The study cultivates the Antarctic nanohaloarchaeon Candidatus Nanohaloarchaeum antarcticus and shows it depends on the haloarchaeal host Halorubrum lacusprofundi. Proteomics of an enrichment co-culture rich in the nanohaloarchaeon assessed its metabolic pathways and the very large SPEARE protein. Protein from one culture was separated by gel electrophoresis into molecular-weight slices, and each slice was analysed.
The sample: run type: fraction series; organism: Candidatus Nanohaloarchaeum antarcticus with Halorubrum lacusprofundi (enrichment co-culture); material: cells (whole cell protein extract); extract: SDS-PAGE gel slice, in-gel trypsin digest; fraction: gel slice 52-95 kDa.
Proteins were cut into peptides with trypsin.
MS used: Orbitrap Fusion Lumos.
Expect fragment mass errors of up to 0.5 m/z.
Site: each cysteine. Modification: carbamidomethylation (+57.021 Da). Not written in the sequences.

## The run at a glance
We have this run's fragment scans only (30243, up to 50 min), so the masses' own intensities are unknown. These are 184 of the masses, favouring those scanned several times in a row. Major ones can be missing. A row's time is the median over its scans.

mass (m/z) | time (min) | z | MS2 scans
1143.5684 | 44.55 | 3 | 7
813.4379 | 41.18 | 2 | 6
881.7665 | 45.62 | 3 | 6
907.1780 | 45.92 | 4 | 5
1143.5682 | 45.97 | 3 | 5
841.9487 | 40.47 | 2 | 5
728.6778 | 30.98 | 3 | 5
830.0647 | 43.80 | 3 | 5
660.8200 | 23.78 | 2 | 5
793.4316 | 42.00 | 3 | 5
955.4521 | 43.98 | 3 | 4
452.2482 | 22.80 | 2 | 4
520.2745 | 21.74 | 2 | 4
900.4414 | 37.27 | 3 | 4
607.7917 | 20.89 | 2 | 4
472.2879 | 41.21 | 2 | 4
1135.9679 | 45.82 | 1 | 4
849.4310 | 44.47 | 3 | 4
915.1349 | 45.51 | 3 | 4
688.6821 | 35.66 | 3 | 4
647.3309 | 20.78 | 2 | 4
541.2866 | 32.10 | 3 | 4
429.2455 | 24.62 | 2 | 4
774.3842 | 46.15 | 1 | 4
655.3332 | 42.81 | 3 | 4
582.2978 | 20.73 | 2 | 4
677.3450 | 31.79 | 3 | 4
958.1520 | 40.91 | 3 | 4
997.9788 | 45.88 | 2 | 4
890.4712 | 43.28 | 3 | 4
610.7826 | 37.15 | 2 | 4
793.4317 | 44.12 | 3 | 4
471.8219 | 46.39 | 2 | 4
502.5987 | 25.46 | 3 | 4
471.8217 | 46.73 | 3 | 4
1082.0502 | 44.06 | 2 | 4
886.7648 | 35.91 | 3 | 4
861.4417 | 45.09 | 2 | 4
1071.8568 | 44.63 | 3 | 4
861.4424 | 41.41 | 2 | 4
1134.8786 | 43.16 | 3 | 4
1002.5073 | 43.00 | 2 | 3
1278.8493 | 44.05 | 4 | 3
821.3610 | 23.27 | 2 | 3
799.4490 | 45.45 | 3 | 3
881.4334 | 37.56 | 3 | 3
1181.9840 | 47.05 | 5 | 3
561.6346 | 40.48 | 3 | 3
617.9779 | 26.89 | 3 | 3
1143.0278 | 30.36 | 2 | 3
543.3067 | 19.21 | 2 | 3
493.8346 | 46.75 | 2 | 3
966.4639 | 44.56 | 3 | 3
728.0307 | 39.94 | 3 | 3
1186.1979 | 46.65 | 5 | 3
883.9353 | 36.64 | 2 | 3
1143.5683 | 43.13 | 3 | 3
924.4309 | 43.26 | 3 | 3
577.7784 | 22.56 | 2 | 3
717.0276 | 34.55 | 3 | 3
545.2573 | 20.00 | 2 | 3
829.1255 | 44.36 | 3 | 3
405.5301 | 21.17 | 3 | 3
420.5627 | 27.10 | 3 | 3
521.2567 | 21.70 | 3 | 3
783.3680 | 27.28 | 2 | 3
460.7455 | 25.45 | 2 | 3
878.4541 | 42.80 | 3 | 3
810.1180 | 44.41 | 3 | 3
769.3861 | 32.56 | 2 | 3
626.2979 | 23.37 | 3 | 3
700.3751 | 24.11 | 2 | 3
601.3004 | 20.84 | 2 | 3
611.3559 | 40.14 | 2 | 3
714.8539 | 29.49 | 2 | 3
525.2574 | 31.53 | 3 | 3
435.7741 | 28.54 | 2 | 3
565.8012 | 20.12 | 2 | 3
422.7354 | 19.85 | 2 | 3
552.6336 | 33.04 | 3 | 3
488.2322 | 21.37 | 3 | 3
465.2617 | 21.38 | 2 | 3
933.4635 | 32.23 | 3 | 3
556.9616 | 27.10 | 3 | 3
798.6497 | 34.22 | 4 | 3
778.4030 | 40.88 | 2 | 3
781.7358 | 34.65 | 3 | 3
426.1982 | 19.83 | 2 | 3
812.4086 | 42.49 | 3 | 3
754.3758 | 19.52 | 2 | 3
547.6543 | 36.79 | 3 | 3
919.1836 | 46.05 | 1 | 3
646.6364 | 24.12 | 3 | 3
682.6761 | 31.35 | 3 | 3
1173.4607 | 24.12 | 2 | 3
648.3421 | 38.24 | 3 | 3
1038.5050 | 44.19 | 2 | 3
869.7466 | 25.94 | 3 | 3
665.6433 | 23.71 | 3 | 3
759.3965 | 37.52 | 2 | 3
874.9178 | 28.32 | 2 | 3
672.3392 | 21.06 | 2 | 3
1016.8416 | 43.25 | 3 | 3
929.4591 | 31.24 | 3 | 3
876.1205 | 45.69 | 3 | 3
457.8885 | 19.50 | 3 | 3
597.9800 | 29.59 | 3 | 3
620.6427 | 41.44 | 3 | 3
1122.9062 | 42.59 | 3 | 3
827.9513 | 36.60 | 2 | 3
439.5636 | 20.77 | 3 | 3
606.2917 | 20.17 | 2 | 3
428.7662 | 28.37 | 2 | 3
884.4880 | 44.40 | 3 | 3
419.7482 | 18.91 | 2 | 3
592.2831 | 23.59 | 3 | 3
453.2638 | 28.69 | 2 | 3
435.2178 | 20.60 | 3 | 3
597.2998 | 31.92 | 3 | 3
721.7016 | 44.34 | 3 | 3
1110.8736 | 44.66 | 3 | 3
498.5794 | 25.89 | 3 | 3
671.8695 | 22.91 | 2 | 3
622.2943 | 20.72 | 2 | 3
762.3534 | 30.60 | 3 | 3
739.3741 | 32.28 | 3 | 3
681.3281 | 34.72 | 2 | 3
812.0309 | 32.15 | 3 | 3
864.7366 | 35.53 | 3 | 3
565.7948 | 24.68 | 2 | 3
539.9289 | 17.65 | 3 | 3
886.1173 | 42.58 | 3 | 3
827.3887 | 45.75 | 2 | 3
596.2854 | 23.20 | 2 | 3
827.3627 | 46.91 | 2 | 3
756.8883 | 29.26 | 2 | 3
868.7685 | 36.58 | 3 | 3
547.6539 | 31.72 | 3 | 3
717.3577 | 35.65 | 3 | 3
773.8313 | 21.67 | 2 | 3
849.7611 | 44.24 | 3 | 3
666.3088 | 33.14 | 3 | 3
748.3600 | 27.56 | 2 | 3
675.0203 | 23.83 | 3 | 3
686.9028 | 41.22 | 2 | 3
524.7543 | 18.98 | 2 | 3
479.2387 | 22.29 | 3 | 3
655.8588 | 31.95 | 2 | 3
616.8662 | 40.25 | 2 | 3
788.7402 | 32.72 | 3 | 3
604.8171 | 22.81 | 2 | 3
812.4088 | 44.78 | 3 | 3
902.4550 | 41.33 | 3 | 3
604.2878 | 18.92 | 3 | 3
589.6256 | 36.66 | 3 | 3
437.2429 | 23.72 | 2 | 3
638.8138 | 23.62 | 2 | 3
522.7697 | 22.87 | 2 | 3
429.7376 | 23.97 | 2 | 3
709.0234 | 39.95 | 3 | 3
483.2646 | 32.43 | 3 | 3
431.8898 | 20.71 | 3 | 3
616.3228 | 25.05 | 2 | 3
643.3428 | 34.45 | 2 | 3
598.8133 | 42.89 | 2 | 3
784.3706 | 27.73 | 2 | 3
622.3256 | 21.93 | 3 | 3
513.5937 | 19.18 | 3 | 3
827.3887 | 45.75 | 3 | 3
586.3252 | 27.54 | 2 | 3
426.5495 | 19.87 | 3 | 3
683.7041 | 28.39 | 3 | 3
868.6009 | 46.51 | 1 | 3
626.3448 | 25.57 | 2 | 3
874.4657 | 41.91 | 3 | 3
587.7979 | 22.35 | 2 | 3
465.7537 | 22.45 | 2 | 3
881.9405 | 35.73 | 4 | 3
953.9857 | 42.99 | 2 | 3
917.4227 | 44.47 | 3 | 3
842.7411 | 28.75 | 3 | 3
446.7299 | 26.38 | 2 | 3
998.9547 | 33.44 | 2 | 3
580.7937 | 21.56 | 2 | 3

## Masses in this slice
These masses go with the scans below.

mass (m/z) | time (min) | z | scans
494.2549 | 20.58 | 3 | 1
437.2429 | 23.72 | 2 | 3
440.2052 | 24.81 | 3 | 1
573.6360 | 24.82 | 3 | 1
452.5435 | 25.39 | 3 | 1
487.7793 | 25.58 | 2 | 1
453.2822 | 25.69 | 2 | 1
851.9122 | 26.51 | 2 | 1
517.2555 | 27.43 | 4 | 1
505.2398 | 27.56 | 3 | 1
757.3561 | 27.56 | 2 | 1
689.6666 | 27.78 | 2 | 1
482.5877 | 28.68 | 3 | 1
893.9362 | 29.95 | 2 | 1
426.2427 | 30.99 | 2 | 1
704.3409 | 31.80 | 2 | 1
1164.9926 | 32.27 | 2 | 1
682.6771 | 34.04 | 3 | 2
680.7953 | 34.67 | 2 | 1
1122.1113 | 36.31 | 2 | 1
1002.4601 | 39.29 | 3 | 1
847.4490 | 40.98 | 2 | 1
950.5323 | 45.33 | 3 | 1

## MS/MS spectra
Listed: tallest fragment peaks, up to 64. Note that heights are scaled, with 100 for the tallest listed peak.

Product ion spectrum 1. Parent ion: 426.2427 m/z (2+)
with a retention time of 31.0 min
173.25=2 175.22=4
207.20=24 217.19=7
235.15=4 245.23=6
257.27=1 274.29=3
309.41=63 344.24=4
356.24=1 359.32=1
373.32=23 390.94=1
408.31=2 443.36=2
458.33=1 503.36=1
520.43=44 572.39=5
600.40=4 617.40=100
Candidates, best first:
#1 AYPFVVR, probability 0.99
What each peak is: 175.22 -> y1, 207.20 -> a2, 217.19 -> b2-H2O, 235.15 -> b2, 274.29 -> y2, 309.41 -> y5(2+), 373.32 -> y3, 520.43 -> y4, 600.40 -> y5-NH3, 617.40 -> y5

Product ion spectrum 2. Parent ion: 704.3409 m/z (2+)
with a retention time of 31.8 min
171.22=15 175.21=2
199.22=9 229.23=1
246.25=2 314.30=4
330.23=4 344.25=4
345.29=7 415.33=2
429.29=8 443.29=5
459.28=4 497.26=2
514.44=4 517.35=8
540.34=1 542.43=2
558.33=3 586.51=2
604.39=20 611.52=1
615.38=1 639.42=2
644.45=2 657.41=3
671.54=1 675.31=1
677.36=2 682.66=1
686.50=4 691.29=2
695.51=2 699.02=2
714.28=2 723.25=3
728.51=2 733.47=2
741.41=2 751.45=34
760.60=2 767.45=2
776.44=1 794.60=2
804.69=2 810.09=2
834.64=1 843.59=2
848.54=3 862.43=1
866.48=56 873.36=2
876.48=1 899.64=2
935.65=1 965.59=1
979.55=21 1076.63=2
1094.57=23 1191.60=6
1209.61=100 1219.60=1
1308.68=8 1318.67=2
Candidates, best first:
#1 VVDDLDFSGDVAR, probability 0.99
What each peak is: 171.22 -> a2, 175.21 -> y1, 199.22 -> b2, 246.25 -> y2, 314.30 -> b3, 345.29 -> y3, 429.29 -> b4, 443.29 -> y4-NH3, 514.44 -> a5, 517.35 -> y5, 604.39 -> y6, 657.41 -> b6, 751.45 -> y7, 848.54 -> y8-H2O, 866.48 -> y8, 979.55 -> y9, 1094.57 -> y10, 1191.60 -> y11-H2O, 1209.61 -> y11, 1308.68 -> y12

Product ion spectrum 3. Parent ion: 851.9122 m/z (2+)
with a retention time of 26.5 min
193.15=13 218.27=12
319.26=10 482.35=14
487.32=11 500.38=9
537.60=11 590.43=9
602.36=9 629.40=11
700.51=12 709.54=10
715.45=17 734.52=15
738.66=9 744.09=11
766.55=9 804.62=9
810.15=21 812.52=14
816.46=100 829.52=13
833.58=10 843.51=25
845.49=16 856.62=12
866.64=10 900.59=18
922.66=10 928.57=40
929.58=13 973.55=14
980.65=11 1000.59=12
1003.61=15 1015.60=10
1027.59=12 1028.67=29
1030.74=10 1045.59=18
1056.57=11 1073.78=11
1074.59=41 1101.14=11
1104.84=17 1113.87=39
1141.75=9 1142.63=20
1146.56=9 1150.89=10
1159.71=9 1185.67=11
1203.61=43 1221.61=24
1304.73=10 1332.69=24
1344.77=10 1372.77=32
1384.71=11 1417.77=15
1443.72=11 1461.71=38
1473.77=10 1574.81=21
Candidates, best first:
#1 KLEEGTSEEAFYTAK, probability 0.99
What each peak is: 218.27 -> y2, 319.26 -> y3, 482.35 -> y4 or b4-H2O, 500.38 -> b4, 602.36 -> y11(2+) or b11-H2O(2+), 629.40 -> y5, 700.51 -> y6, 829.52 -> y7, 1003.61 -> b9, 1027.59 -> y9-H2O, 1045.59 -> y9, 1056.57 -> b10-H2O, 1074.59 -> b10, 1146.56 -> y10, 1203.61 -> y11, 1221.61 -> b11, 1332.69 -> y12, 1384.71 -> b12, 1443.72 -> y13-H2O, 1461.71 -> y13, 1574.81 -> y14

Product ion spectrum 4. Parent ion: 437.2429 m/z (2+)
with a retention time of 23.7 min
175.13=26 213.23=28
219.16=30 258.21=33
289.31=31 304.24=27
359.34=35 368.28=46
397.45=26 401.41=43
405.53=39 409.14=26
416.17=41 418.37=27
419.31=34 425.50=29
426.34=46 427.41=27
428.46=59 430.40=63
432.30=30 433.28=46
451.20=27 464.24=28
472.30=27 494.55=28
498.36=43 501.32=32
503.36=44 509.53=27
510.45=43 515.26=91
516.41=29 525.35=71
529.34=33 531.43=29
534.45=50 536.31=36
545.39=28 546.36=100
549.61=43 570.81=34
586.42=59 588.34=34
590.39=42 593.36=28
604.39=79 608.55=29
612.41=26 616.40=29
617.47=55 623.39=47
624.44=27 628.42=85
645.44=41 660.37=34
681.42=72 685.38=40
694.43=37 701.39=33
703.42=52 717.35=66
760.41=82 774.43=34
Candidates, best first: no reliable match

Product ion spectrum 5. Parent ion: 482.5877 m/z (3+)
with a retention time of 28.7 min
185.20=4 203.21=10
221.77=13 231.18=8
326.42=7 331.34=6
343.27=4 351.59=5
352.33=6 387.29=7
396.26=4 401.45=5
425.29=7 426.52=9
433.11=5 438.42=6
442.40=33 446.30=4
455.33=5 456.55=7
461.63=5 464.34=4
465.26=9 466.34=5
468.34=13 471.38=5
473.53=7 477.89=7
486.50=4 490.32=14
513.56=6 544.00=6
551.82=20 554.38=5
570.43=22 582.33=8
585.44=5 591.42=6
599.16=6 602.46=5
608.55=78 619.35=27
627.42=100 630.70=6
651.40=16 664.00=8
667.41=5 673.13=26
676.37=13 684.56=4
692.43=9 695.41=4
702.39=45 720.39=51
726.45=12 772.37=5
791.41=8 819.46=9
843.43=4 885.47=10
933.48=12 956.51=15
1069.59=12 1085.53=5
Candidates, best first:
#1 RDAFETVGGAPLGR, probability 0.99
What each peak is: 221.77 -> y4(2+), 343.27 -> b3, 425.29 -> y4-NH3, 442.40 -> y4, 490.32 -> b4, 570.43 -> y6, 619.35 -> b5, 627.42 -> y7, 692.43 -> a6, 702.39 -> b6-H2O, 720.39 -> b6, 726.45 -> y8, 819.46 -> b7, 933.48 -> b9, 956.51 -> y10

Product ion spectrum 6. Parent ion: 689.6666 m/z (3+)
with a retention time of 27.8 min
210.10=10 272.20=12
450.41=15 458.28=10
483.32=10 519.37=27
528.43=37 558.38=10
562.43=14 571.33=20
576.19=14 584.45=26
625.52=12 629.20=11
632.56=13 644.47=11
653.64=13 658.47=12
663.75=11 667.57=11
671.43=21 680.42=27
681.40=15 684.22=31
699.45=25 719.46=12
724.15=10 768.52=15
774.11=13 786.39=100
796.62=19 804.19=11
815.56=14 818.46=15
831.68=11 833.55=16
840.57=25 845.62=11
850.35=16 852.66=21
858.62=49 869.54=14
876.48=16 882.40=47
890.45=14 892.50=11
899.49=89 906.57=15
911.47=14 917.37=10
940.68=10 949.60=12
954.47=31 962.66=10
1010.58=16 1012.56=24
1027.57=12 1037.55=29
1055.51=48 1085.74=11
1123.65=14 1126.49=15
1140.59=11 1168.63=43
Candidates, best first:
#1 DADRLPN[Deamidated]GNTLISDTHGNR, probability 0.85
#2 DADRLPNGN[Deamidated]TLISDTHGNR, probability 0.05
Same sequence; the site is what is uncertain.
What each peak is (top candidate): 272.20 -> y2-NH3, 450.41 -> y8(2+), 458.28 -> b4, 483.32 -> y4, 519.37 -> b10-H2O(2+), 528.43 -> b10(2+), 571.33 -> b5, 584.45 -> y5, 632.56 -> b12-H2O(2+), 699.45 -> y6, 786.39 -> y7, 840.57 -> b8, 899.49 -> y8, 954.47 -> b9, 1012.56 -> y9, 1037.55 -> b10-H2O, 1055.51 -> b10, 1168.63 -> b11

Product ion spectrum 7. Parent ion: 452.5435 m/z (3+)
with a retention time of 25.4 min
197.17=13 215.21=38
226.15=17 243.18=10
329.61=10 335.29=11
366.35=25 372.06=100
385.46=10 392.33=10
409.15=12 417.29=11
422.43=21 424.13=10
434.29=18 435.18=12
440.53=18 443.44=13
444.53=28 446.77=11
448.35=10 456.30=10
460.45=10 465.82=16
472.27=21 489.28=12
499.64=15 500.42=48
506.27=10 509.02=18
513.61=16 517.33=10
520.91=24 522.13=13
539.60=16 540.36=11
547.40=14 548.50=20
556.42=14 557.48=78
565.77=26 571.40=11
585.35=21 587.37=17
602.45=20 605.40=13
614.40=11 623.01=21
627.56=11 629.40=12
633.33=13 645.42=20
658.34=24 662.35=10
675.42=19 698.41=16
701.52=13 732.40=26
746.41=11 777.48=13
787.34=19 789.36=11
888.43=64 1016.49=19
Candidates, best first:
#1 EIPQTEWHCR, probability 0.98
What each peak is: 215.21 -> a2, 243.18 -> b2, 335.29 -> y2, 372.06 -> y8(3+), 446.77 -> parent-H2O(3+), 472.27 -> y3, 509.02 -> y7(2+), 557.48 -> y8(2+), 658.34 -> y4, 698.41 -> b6, 787.34 -> y5, 888.43 -> y6, 1016.49 -> y7

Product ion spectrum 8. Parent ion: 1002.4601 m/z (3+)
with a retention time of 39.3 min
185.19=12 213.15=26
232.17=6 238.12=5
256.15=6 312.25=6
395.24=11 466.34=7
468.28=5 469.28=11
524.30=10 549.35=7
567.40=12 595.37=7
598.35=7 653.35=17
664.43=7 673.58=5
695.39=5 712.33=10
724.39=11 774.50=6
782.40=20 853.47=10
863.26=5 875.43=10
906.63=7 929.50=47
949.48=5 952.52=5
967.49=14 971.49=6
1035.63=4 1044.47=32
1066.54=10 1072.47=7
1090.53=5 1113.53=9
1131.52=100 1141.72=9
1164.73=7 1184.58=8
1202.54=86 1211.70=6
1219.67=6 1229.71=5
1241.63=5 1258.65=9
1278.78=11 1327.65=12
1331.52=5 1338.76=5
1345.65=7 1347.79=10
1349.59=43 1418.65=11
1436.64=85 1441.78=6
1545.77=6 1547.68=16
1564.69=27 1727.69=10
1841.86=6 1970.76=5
Candidates, best first:
#1 IVVPSAPIEEENYQSFASDFEEEYGR, probability 0.99
What each peak is: 185.19 -> a2, 213.15 -> b2, 232.17 -> y2, 312.25 -> b3, 395.24 -> y3, 468.28 -> a5, 524.30 -> y4, 549.35 -> b6-H2O, 567.40 -> b6, 653.35 -> y5, 664.43 -> b7, 712.33 -> b13-H2O(2+), 782.40 -> y6, 906.63 -> b9, 929.50 -> y7, 1035.63 -> b10, 1044.47 -> y8, 1113.53 -> y9-H2O, 1131.52 -> y9, 1164.73 -> b11, 1184.58 -> y10-H2O, 1202.54 -> y10, 1241.63 -> b22(2+), 1278.78 -> b12, 1331.52 -> y11-H2O, 1338.76 -> y23-H2O(2+), 1347.79 -> y23(2+), 1349.59 -> y11, 1418.65 -> y12-H2O, 1436.64 -> y12, 1441.78 -> b13, 1547.68 -> y13-NH3, 1564.69 -> y13, 1727.69 -> y14, 1841.86 -> y15, 1970.76 -> y16

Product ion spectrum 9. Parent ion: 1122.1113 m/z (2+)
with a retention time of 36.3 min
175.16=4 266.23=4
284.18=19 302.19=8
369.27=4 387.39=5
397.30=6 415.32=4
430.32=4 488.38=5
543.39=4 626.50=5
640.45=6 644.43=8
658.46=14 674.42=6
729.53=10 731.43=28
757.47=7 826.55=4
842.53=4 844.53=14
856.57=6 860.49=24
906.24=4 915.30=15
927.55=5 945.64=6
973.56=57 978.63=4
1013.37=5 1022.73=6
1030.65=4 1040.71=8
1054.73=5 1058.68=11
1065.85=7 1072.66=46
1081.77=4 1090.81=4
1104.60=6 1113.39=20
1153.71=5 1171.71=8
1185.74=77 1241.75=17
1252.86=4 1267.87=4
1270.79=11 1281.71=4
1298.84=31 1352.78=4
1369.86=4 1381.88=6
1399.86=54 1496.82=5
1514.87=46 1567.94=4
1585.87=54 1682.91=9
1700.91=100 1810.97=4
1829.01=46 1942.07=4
Candidates, best first:
#1 LSTIKDADTILVLEGGEIAER, probability 0.99
What each peak is: 175.16 -> y1, 284.18 -> b3-H2O, 302.19 -> b3, 387.39 -> a4, 397.30 -> b4-H2O, 415.32 -> b4, 488.38 -> y4, 543.39 -> b5, 640.45 -> b6-H2O, 658.46 -> b6, 674.42 -> y6, 729.53 -> b7, 731.43 -> y7, 826.55 -> b8-H2O, 844.53 -> b8, 860.49 -> y8, 906.24 -> y17-H2O(2+), 915.30 -> y17(2+), 927.55 -> b9-H2O, 945.64 -> b9, 973.56 -> y9, 1030.65 -> a10, 1040.71 -> b10-H2O, 1054.73 -> y10-H2O, 1058.68 -> b10, 1065.85 -> y20(2+), 1072.66 -> y10, 1113.39 -> parent-H2O(2+), 1153.71 -> b11-H2O, 1171.71 -> b11, 1185.74 -> y11, 1252.86 -> b12-H2O, 1270.79 -> b12, 1281.71 -> y12-NH3, 1298.84 -> y12, 1381.88 -> y13-H2O, 1399.86 -> y13, 1496.82 -> y14-H2O, 1514.87 -> y14, 1567.94 -> y15-H2O, 1585.87 -> y15, 1682.91 -> y16-H2O, 1700.91 -> y16, 1810.97 -> y17-H2O, 1829.01 -> y17, 1942.07 -> y18

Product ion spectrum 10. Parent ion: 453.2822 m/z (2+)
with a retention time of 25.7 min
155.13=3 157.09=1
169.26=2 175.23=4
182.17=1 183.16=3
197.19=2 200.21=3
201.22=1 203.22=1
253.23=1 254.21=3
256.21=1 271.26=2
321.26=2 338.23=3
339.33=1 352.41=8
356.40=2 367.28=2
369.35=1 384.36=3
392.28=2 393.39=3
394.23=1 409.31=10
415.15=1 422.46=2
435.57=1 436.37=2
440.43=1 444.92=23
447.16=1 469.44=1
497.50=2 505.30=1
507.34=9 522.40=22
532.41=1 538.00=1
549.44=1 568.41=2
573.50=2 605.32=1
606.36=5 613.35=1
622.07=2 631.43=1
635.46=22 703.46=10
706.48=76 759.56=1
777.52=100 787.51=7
Candidates, best first:
#1 KAALLAYR, probability 0.99
What each peak is: 175.23 -> y1, 183.16 -> b2-NH3, 200.21 -> b2, 254.21 -> b3-NH3, 271.26 -> b3, 321.26 -> y2-NH3, 338.23 -> y2, 384.36 -> b4, 392.28 -> y3-NH3, 409.31 -> y3, 522.40 -> y4, 635.46 -> y5, 703.46 -> a7, 706.48 -> y6, 777.52 -> y7

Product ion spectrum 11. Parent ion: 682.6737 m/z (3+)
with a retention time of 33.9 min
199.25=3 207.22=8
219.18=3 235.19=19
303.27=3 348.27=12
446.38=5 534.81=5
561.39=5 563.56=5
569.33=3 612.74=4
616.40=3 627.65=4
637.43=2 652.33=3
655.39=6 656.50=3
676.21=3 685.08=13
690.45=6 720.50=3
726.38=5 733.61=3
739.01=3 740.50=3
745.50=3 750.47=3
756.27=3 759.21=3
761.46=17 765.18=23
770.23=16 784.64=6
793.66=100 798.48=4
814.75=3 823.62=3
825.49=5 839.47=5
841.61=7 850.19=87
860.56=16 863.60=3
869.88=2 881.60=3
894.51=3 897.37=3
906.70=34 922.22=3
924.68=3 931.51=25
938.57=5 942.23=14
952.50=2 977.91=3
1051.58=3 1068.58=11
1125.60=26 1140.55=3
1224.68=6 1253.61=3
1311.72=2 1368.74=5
Candidates, best first:
#1 YAILGCGSVGHAVAEDLTGR, probability 0.99
What each peak is: 207.22 -> a2, 235.19 -> b2, 348.27 -> b3, 446.38 -> y4, 534.81 -> y10(2+), 561.39 -> y5, 563.56 -> y11(2+), 685.08 -> y14(2+), 690.45 -> y6, 761.46 -> y7, 765.18 -> y15(2+), 793.66 -> y16(2+), 850.19 -> y17(2+), 860.56 -> y8, 906.70 -> y18(2+), 931.51 -> y9, 942.23 -> y19(2+), 1051.58 -> y10-NH3, 1068.58 -> y10, 1125.60 -> y11, 1224.68 -> y12, 1311.72 -> y13, 1368.74 -> y14

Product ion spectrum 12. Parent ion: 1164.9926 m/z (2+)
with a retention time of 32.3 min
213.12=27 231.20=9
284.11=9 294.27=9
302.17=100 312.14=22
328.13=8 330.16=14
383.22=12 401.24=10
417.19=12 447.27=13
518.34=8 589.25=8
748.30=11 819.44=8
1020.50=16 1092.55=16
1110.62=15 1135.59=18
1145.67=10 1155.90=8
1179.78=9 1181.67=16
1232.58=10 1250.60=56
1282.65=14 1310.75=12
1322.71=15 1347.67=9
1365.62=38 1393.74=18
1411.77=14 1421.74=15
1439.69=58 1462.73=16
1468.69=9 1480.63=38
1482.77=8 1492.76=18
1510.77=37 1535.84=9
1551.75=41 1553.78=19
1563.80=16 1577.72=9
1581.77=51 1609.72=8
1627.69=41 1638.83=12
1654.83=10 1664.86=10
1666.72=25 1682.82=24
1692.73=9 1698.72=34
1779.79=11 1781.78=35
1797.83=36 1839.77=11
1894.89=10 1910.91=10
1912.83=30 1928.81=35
Candidates, best first:
#1 ETVAFDDGTARFEAATDDDPDA, probability 0.99
What each peak is: 213.12 -> b2-H2O, 231.20 -> b2, 284.11 -> y3-H2O, 302.17 -> y3 or a3, 312.14 -> b3-H2O, 330.16 -> b3, 383.22 -> b4-H2O, 401.24 -> b4, 417.19 -> y4, 748.30 -> y7, 819.44 -> y8, 1135.59 -> a11, 1145.67 -> b11-H2O, 1155.90 -> parent-H2O(2+), 1282.65 -> a12, 1310.75 -> b12, 1322.71 -> y12, 1393.74 -> y13, 1421.74 -> b13-H2O, 1439.69 -> b13, 1482.77 -> a14, 1492.76 -> b14-H2O, 1510.77 -> b14, 1551.75 -> y15, 1553.78 -> a15, 1563.80 -> b15-H2O, 1581.77 -> b15, 1654.83 -> a16, 1664.86 -> b16-H2O, 1666.72 -> y16, 1682.82 -> b16, 1779.79 -> b17-H2O, 1781.78 -> y17, 1797.83 -> b17, 1894.89 -> b18-H2O, 1912.83 -> b18, 1928.81 -> y18

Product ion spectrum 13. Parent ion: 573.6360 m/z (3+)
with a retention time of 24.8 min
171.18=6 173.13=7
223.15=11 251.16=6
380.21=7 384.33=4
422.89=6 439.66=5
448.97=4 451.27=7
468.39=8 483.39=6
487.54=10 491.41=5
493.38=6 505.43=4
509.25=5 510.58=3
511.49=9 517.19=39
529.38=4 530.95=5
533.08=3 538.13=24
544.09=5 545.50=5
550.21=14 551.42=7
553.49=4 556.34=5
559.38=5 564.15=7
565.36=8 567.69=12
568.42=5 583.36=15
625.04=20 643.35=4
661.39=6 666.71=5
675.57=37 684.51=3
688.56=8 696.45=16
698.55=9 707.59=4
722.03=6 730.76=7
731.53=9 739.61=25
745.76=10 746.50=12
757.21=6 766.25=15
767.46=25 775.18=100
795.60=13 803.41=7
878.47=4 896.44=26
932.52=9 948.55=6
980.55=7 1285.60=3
Candidates, best first:
#1 AVAQTFKELGDRNNR, probability 0.99
What each peak is: 171.18 -> b2, 422.89 -> y7(2+), 487.54 -> y8(2+), 517.19 -> y13(3+), 550.21 -> y14(3+), 559.38 -> y4, 567.69 -> parent-H2O(3+), 625.04 -> y10(2+), 675.57 -> y11(2+), 731.53 -> y6, 739.61 -> y12(2+), 746.50 -> b7, 766.25 -> y13-H2O(2+) or y13-NH3(2+), 775.18 -> y13(2+)

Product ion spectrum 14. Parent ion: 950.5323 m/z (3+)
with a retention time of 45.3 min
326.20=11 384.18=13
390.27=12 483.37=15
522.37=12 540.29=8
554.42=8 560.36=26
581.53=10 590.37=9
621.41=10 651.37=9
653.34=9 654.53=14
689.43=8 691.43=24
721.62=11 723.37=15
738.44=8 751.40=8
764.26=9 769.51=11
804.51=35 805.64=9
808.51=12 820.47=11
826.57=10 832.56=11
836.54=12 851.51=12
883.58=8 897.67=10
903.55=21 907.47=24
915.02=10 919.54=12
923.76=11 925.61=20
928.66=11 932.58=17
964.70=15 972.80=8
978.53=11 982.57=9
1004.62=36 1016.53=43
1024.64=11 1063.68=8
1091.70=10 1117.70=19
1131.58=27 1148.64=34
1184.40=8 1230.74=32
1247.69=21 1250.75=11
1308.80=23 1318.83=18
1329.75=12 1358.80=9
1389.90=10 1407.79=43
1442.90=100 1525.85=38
Candidates, best first:
#1 NIGVVPLSAITGEGVPDLLTVLMGLSQR, probability 0.99
What each peak is: 384.18 -> b4, 390.27 -> y3, 483.37 -> b5, 560.36 -> y5, 691.43 -> y6, 804.51 -> y7, 805.64 -> y7 13C, 851.51 -> b9, 903.55 -> y8, 923.76 -> b19(2+), 964.70 -> b10, 1004.62 -> y9, 1117.70 -> y10, 1184.40 -> y23(2+), 1230.74 -> y11, 1308.80 -> b14, 1407.79 -> b15, 1442.90 -> y13

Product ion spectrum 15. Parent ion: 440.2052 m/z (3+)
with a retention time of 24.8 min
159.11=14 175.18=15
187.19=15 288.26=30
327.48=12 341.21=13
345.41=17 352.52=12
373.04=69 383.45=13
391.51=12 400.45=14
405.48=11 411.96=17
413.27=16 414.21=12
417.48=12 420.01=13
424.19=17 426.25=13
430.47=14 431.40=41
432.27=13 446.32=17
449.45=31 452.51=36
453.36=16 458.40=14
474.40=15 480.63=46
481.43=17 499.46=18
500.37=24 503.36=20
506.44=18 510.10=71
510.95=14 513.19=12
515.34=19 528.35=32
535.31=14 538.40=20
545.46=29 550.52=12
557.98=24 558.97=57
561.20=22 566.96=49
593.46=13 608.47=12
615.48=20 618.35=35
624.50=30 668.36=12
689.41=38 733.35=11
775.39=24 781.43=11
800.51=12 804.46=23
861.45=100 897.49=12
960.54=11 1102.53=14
Candidates, best first:
#1 ADGDVGDWEARK, probability 0.98
What each peak is: 159.11 -> Imm-W, 187.19 -> b2, 288.26 -> y7(3+), 345.41 -> y5(2+), 431.40 -> y7(2+), 480.63 -> y8(2+), 503.36 -> y4, 515.34 -> b6, 538.40 -> y9(2+), 566.96 -> y10(2+), 624.50 -> y11(2+), 689.41 -> y5, 804.46 -> y6, 861.45 -> y7, 960.54 -> y8

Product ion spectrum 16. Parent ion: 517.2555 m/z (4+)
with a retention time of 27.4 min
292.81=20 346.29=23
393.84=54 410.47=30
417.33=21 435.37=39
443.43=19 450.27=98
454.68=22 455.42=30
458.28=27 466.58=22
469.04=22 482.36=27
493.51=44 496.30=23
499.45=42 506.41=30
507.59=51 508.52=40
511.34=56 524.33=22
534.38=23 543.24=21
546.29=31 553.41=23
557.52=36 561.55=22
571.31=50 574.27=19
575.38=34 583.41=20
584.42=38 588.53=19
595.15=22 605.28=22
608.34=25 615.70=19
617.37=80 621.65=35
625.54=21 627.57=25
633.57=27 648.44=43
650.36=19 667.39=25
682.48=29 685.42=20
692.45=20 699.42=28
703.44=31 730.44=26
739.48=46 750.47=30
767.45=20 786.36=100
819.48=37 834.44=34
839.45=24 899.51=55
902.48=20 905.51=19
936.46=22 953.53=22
Against scan 6, the neutral mass is about 0.99 Da lighter. Recurring here: scan 6's b4, b5, y6, y7 and y8.
Candidates, best first:
#1 DADRLPNGNTLISDTHGNR, probability 0.99
What each peak is: 292.81 -> y5(2+), 346.29 -> y3, 393.84 -> y7(2+), 458.28 -> b4, 499.45 -> y14(3+), 553.41 -> b5-H2O, 557.52 -> y10(2+), 571.31 -> b5, 584.42 -> y5 or b11(2+), 627.57 -> y17(3+), 650.36 -> b6-H2O, 699.42 -> y6, 786.36 -> y7, 839.45 -> b8, 899.51 -> y8, 953.53 -> b9

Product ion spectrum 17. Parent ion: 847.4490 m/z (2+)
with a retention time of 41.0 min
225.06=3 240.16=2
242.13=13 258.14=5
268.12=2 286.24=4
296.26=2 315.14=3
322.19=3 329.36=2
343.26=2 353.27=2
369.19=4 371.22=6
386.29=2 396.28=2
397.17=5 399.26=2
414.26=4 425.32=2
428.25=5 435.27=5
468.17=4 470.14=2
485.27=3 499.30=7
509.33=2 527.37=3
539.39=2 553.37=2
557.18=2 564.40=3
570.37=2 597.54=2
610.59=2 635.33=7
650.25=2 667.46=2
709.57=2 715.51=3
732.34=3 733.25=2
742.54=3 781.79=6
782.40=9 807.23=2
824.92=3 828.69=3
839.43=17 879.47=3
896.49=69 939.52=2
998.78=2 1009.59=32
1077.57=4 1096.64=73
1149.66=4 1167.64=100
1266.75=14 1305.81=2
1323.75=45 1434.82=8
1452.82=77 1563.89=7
Candidates, best first:
#1 IQEGVASLGGFAEIFR, probability 0.99
What each peak is: 225.06 -> b2-NH3, 242.13 -> b2, 322.19 -> y2, 343.26 -> a3, 353.27 -> b3-H2O, 371.22 -> b3, 428.25 -> b4, 435.27 -> y3, 499.30 -> a5, 509.33 -> b5-H2O, 527.37 -> b5, 564.40 -> y4, 570.37 -> a6, 635.33 -> y5, 667.46 -> b7-H2O, 782.40 -> y6, 839.43 -> y7, 879.47 -> y8-NH3, 896.49 -> y8, 1009.59 -> y9, 1096.64 -> y10, 1149.66 -> y11-H2O, 1167.64 -> y11, 1266.75 -> y12, 1305.81 -> y13-H2O, 1323.75 -> y13, 1434.82 -> y14-H2O, 1452.82 -> y14, 1563.89 -> y15-NH3

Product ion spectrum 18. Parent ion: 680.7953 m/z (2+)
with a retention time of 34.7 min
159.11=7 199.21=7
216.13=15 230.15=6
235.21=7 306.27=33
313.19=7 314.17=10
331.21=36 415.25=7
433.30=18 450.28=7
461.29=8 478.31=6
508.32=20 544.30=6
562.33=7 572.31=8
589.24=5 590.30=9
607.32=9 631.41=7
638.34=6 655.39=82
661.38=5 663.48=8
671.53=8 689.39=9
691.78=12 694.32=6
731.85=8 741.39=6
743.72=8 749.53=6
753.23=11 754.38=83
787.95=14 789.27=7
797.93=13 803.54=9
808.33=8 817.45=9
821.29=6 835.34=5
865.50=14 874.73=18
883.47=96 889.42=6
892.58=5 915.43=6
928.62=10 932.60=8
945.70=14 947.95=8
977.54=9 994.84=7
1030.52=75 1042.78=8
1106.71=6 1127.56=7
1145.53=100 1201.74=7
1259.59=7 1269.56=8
Candidates, best first:
#1 TNDFEVFSDMR, probability 0.99
What each peak is: 199.21 -> b2-NH3, 216.13 -> b2, 306.27 -> y2, 313.19 -> b3-H2O, 314.17 -> b3-NH3, 331.21 -> b3, 433.30 -> y7-H2O(2+), 450.28 -> a4, 461.29 -> b4-NH3, 478.31 -> b4, 508.32 -> y4, 589.24 -> b5-H2O, 590.30 -> b5-NH3, 607.32 -> b5, 638.34 -> y5-NH3, 655.39 -> y5, 689.39 -> b6-NH3, 754.38 -> y6, 835.34 -> b7-H2O, 865.50 -> y7-H2O, 883.47 -> y7, 1030.52 -> y8, 1127.56 -> y9-H2O, 1145.53 -> y9, 1259.59 -> y10

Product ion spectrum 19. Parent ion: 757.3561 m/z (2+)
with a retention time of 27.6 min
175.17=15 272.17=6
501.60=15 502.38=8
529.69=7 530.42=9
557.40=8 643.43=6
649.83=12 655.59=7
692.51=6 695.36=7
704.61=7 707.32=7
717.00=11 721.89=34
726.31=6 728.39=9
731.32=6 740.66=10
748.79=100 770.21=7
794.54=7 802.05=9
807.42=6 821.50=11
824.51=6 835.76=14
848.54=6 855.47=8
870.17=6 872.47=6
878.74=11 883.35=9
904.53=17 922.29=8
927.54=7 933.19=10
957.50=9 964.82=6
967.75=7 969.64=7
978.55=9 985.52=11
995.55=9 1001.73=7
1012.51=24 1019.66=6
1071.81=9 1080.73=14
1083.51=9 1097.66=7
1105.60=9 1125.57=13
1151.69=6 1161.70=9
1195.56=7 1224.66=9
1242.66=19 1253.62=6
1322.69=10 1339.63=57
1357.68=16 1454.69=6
Candidates, best first:
#1 RDGNNYYEIVDR, probability 0.99
What each peak is: 175.17 -> y1, 502.38 -> y4, 557.40 -> b5, 748.79 -> parent-H2O(2+), 794.54 -> y6, 855.47 -> a7, 883.35 -> b7, 957.50 -> y7, 995.55 -> b8-NH3, 1012.51 -> b8, 1097.66 -> a9, 1125.57 -> b9, 1224.66 -> b10, 1242.66 -> y10, 1322.69 -> b11-NH3, 1339.63 -> b11, 1357.68 -> y11

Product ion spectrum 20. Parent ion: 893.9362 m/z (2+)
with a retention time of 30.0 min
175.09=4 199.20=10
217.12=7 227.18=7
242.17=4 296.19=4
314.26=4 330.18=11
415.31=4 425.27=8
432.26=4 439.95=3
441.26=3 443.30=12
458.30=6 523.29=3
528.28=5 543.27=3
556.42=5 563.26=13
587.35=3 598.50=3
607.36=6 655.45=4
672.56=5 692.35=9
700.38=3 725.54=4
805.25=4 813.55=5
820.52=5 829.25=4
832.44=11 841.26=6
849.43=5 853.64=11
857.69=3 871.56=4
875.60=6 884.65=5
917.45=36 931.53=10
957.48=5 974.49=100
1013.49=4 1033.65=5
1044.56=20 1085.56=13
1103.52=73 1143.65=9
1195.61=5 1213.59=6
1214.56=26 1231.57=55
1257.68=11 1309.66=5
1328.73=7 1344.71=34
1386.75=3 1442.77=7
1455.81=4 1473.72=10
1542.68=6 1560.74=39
Candidates, best first:
#1 LISELQEGPQEMQER, probability 0.99
What each peak is: 175.09 -> y1, 199.20 -> a2, 227.18 -> b2, 296.19 -> b3-H2O, 314.26 -> b3, 425.27 -> b4-H2O, 432.26 -> y3, 443.30 -> b4, 528.28 -> a5, 556.42 -> b5, 563.26 -> y4, 692.35 -> y5, 813.55 -> b7, 820.52 -> y6, 917.45 -> y7, 957.48 -> y8-NH3, 974.49 -> y8, 1085.56 -> y9-H2O, 1103.52 -> y9, 1213.59 -> y10-H2O, 1214.56 -> y10-NH3, 1231.57 -> y10, 1344.71 -> y11, 1473.72 -> y12, 1542.68 -> y13-H2O, 1560.74 -> y13

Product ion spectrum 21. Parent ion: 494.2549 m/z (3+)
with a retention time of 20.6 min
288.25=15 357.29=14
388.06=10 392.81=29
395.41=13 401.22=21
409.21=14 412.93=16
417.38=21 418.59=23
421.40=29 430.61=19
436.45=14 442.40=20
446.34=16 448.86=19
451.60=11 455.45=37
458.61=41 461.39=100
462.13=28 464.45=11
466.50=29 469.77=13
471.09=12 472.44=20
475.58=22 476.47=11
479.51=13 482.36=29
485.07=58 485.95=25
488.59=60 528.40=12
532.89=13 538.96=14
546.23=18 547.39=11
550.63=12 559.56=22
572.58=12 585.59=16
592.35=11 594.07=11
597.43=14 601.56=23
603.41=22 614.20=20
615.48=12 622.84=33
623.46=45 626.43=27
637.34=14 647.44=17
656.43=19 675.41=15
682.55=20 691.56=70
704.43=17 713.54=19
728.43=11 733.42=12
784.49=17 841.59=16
Candidates, best first: none found

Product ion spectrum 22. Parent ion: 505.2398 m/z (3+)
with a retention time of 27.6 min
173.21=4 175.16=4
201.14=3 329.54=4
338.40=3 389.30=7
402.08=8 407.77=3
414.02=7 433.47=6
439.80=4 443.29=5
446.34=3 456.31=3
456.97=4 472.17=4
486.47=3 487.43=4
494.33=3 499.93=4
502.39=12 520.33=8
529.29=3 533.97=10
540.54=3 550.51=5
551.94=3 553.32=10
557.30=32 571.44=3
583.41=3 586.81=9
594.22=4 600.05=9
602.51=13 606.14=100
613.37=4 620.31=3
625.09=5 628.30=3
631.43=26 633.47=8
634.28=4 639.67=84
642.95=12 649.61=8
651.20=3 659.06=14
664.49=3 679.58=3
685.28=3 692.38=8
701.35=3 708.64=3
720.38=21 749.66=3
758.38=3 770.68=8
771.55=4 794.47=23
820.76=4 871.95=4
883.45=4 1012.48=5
The same neutral mass as scan 19, in a different charge state and at about the same time. Shared peaks include scan 19's b5, b7, b8, y1, y4 and y6.
Candidates, best first:
#1 RDGNNYYEIVDR, probability 0.99
What each peak is: 175.16 -> y1, 389.30 -> y3, 443.29 -> b4, 502.39 -> y4, 557.30 -> b5, 631.43 -> y5, 679.58 -> y11(2+), 720.38 -> b6, 794.47 -> y6, 883.45 -> b7, 1012.48 -> b8

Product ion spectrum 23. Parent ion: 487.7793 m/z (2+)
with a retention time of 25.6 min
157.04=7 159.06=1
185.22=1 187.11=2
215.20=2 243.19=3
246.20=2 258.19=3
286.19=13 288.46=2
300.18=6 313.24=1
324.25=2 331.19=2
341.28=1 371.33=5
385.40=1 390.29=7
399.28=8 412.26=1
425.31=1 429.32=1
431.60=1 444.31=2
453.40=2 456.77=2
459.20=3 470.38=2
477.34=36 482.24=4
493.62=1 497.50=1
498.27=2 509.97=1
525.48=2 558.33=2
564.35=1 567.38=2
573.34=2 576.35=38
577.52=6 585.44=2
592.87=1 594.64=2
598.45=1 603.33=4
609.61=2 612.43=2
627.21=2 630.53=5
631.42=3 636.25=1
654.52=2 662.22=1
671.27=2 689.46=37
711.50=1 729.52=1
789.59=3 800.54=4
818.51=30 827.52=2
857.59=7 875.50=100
Candidates, best first:
#1 VGELVSGSVK, probability 0.99
What each peak is: 157.04 -> b2, 246.20 -> y2, 258.19 -> a3, 286.19 -> b3, 371.33 -> a4, 390.29 -> y4, 399.28 -> b4, 477.34 -> y5, 498.27 -> b5, 558.33 -> y6-H2O, 576.35 -> y6, 577.52 -> y6 13C, 585.44 -> b6, 689.46 -> y7, 818.51 -> y8, 857.59 -> y9-H2O, 875.50 -> y9

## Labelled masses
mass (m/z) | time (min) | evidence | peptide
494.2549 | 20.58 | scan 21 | unknown
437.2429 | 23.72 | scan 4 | unknown
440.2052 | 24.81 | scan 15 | ADGDVGDWEARK
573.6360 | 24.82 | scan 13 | AVAQTFKELGDRNNR
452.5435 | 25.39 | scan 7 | EIPQTEWHCR
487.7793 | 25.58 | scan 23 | VGELVSGSVK
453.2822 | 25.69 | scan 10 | KAALLAYR
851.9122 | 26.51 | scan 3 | KLEEGTSEEAFYTAK
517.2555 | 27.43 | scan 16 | DADRLPNGNTLISDTHGNR
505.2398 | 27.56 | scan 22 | RDGNNYYEIVDR
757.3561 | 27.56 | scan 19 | RDGNNYYEIVDR
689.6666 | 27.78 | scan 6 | DADRLPN[Deamidated]GNTLISDTHGNR (site uncertain)
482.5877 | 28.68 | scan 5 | RDAFETVGGAPLGR
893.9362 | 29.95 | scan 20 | LISELQEGPQEMQER
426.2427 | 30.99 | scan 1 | AYPFVVR
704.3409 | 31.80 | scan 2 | VVDDLDFSGDVAR
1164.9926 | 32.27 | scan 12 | ETVAFDDGTARFEAATDDDPDA
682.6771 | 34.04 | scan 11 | YAILGCGSVGHAVAEDLTGR
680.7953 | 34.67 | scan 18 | TNDFEVFSDMR
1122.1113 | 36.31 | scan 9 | LSTIKDADTILVLEGGEIAER
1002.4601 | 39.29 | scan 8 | IVVPSAPIEEENYQSFASDFEEEYGR
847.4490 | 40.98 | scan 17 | IQEGVASLGGFAEIFR
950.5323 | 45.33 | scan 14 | NIGVVPLSAITGEGVPDLLTVLMGLSQR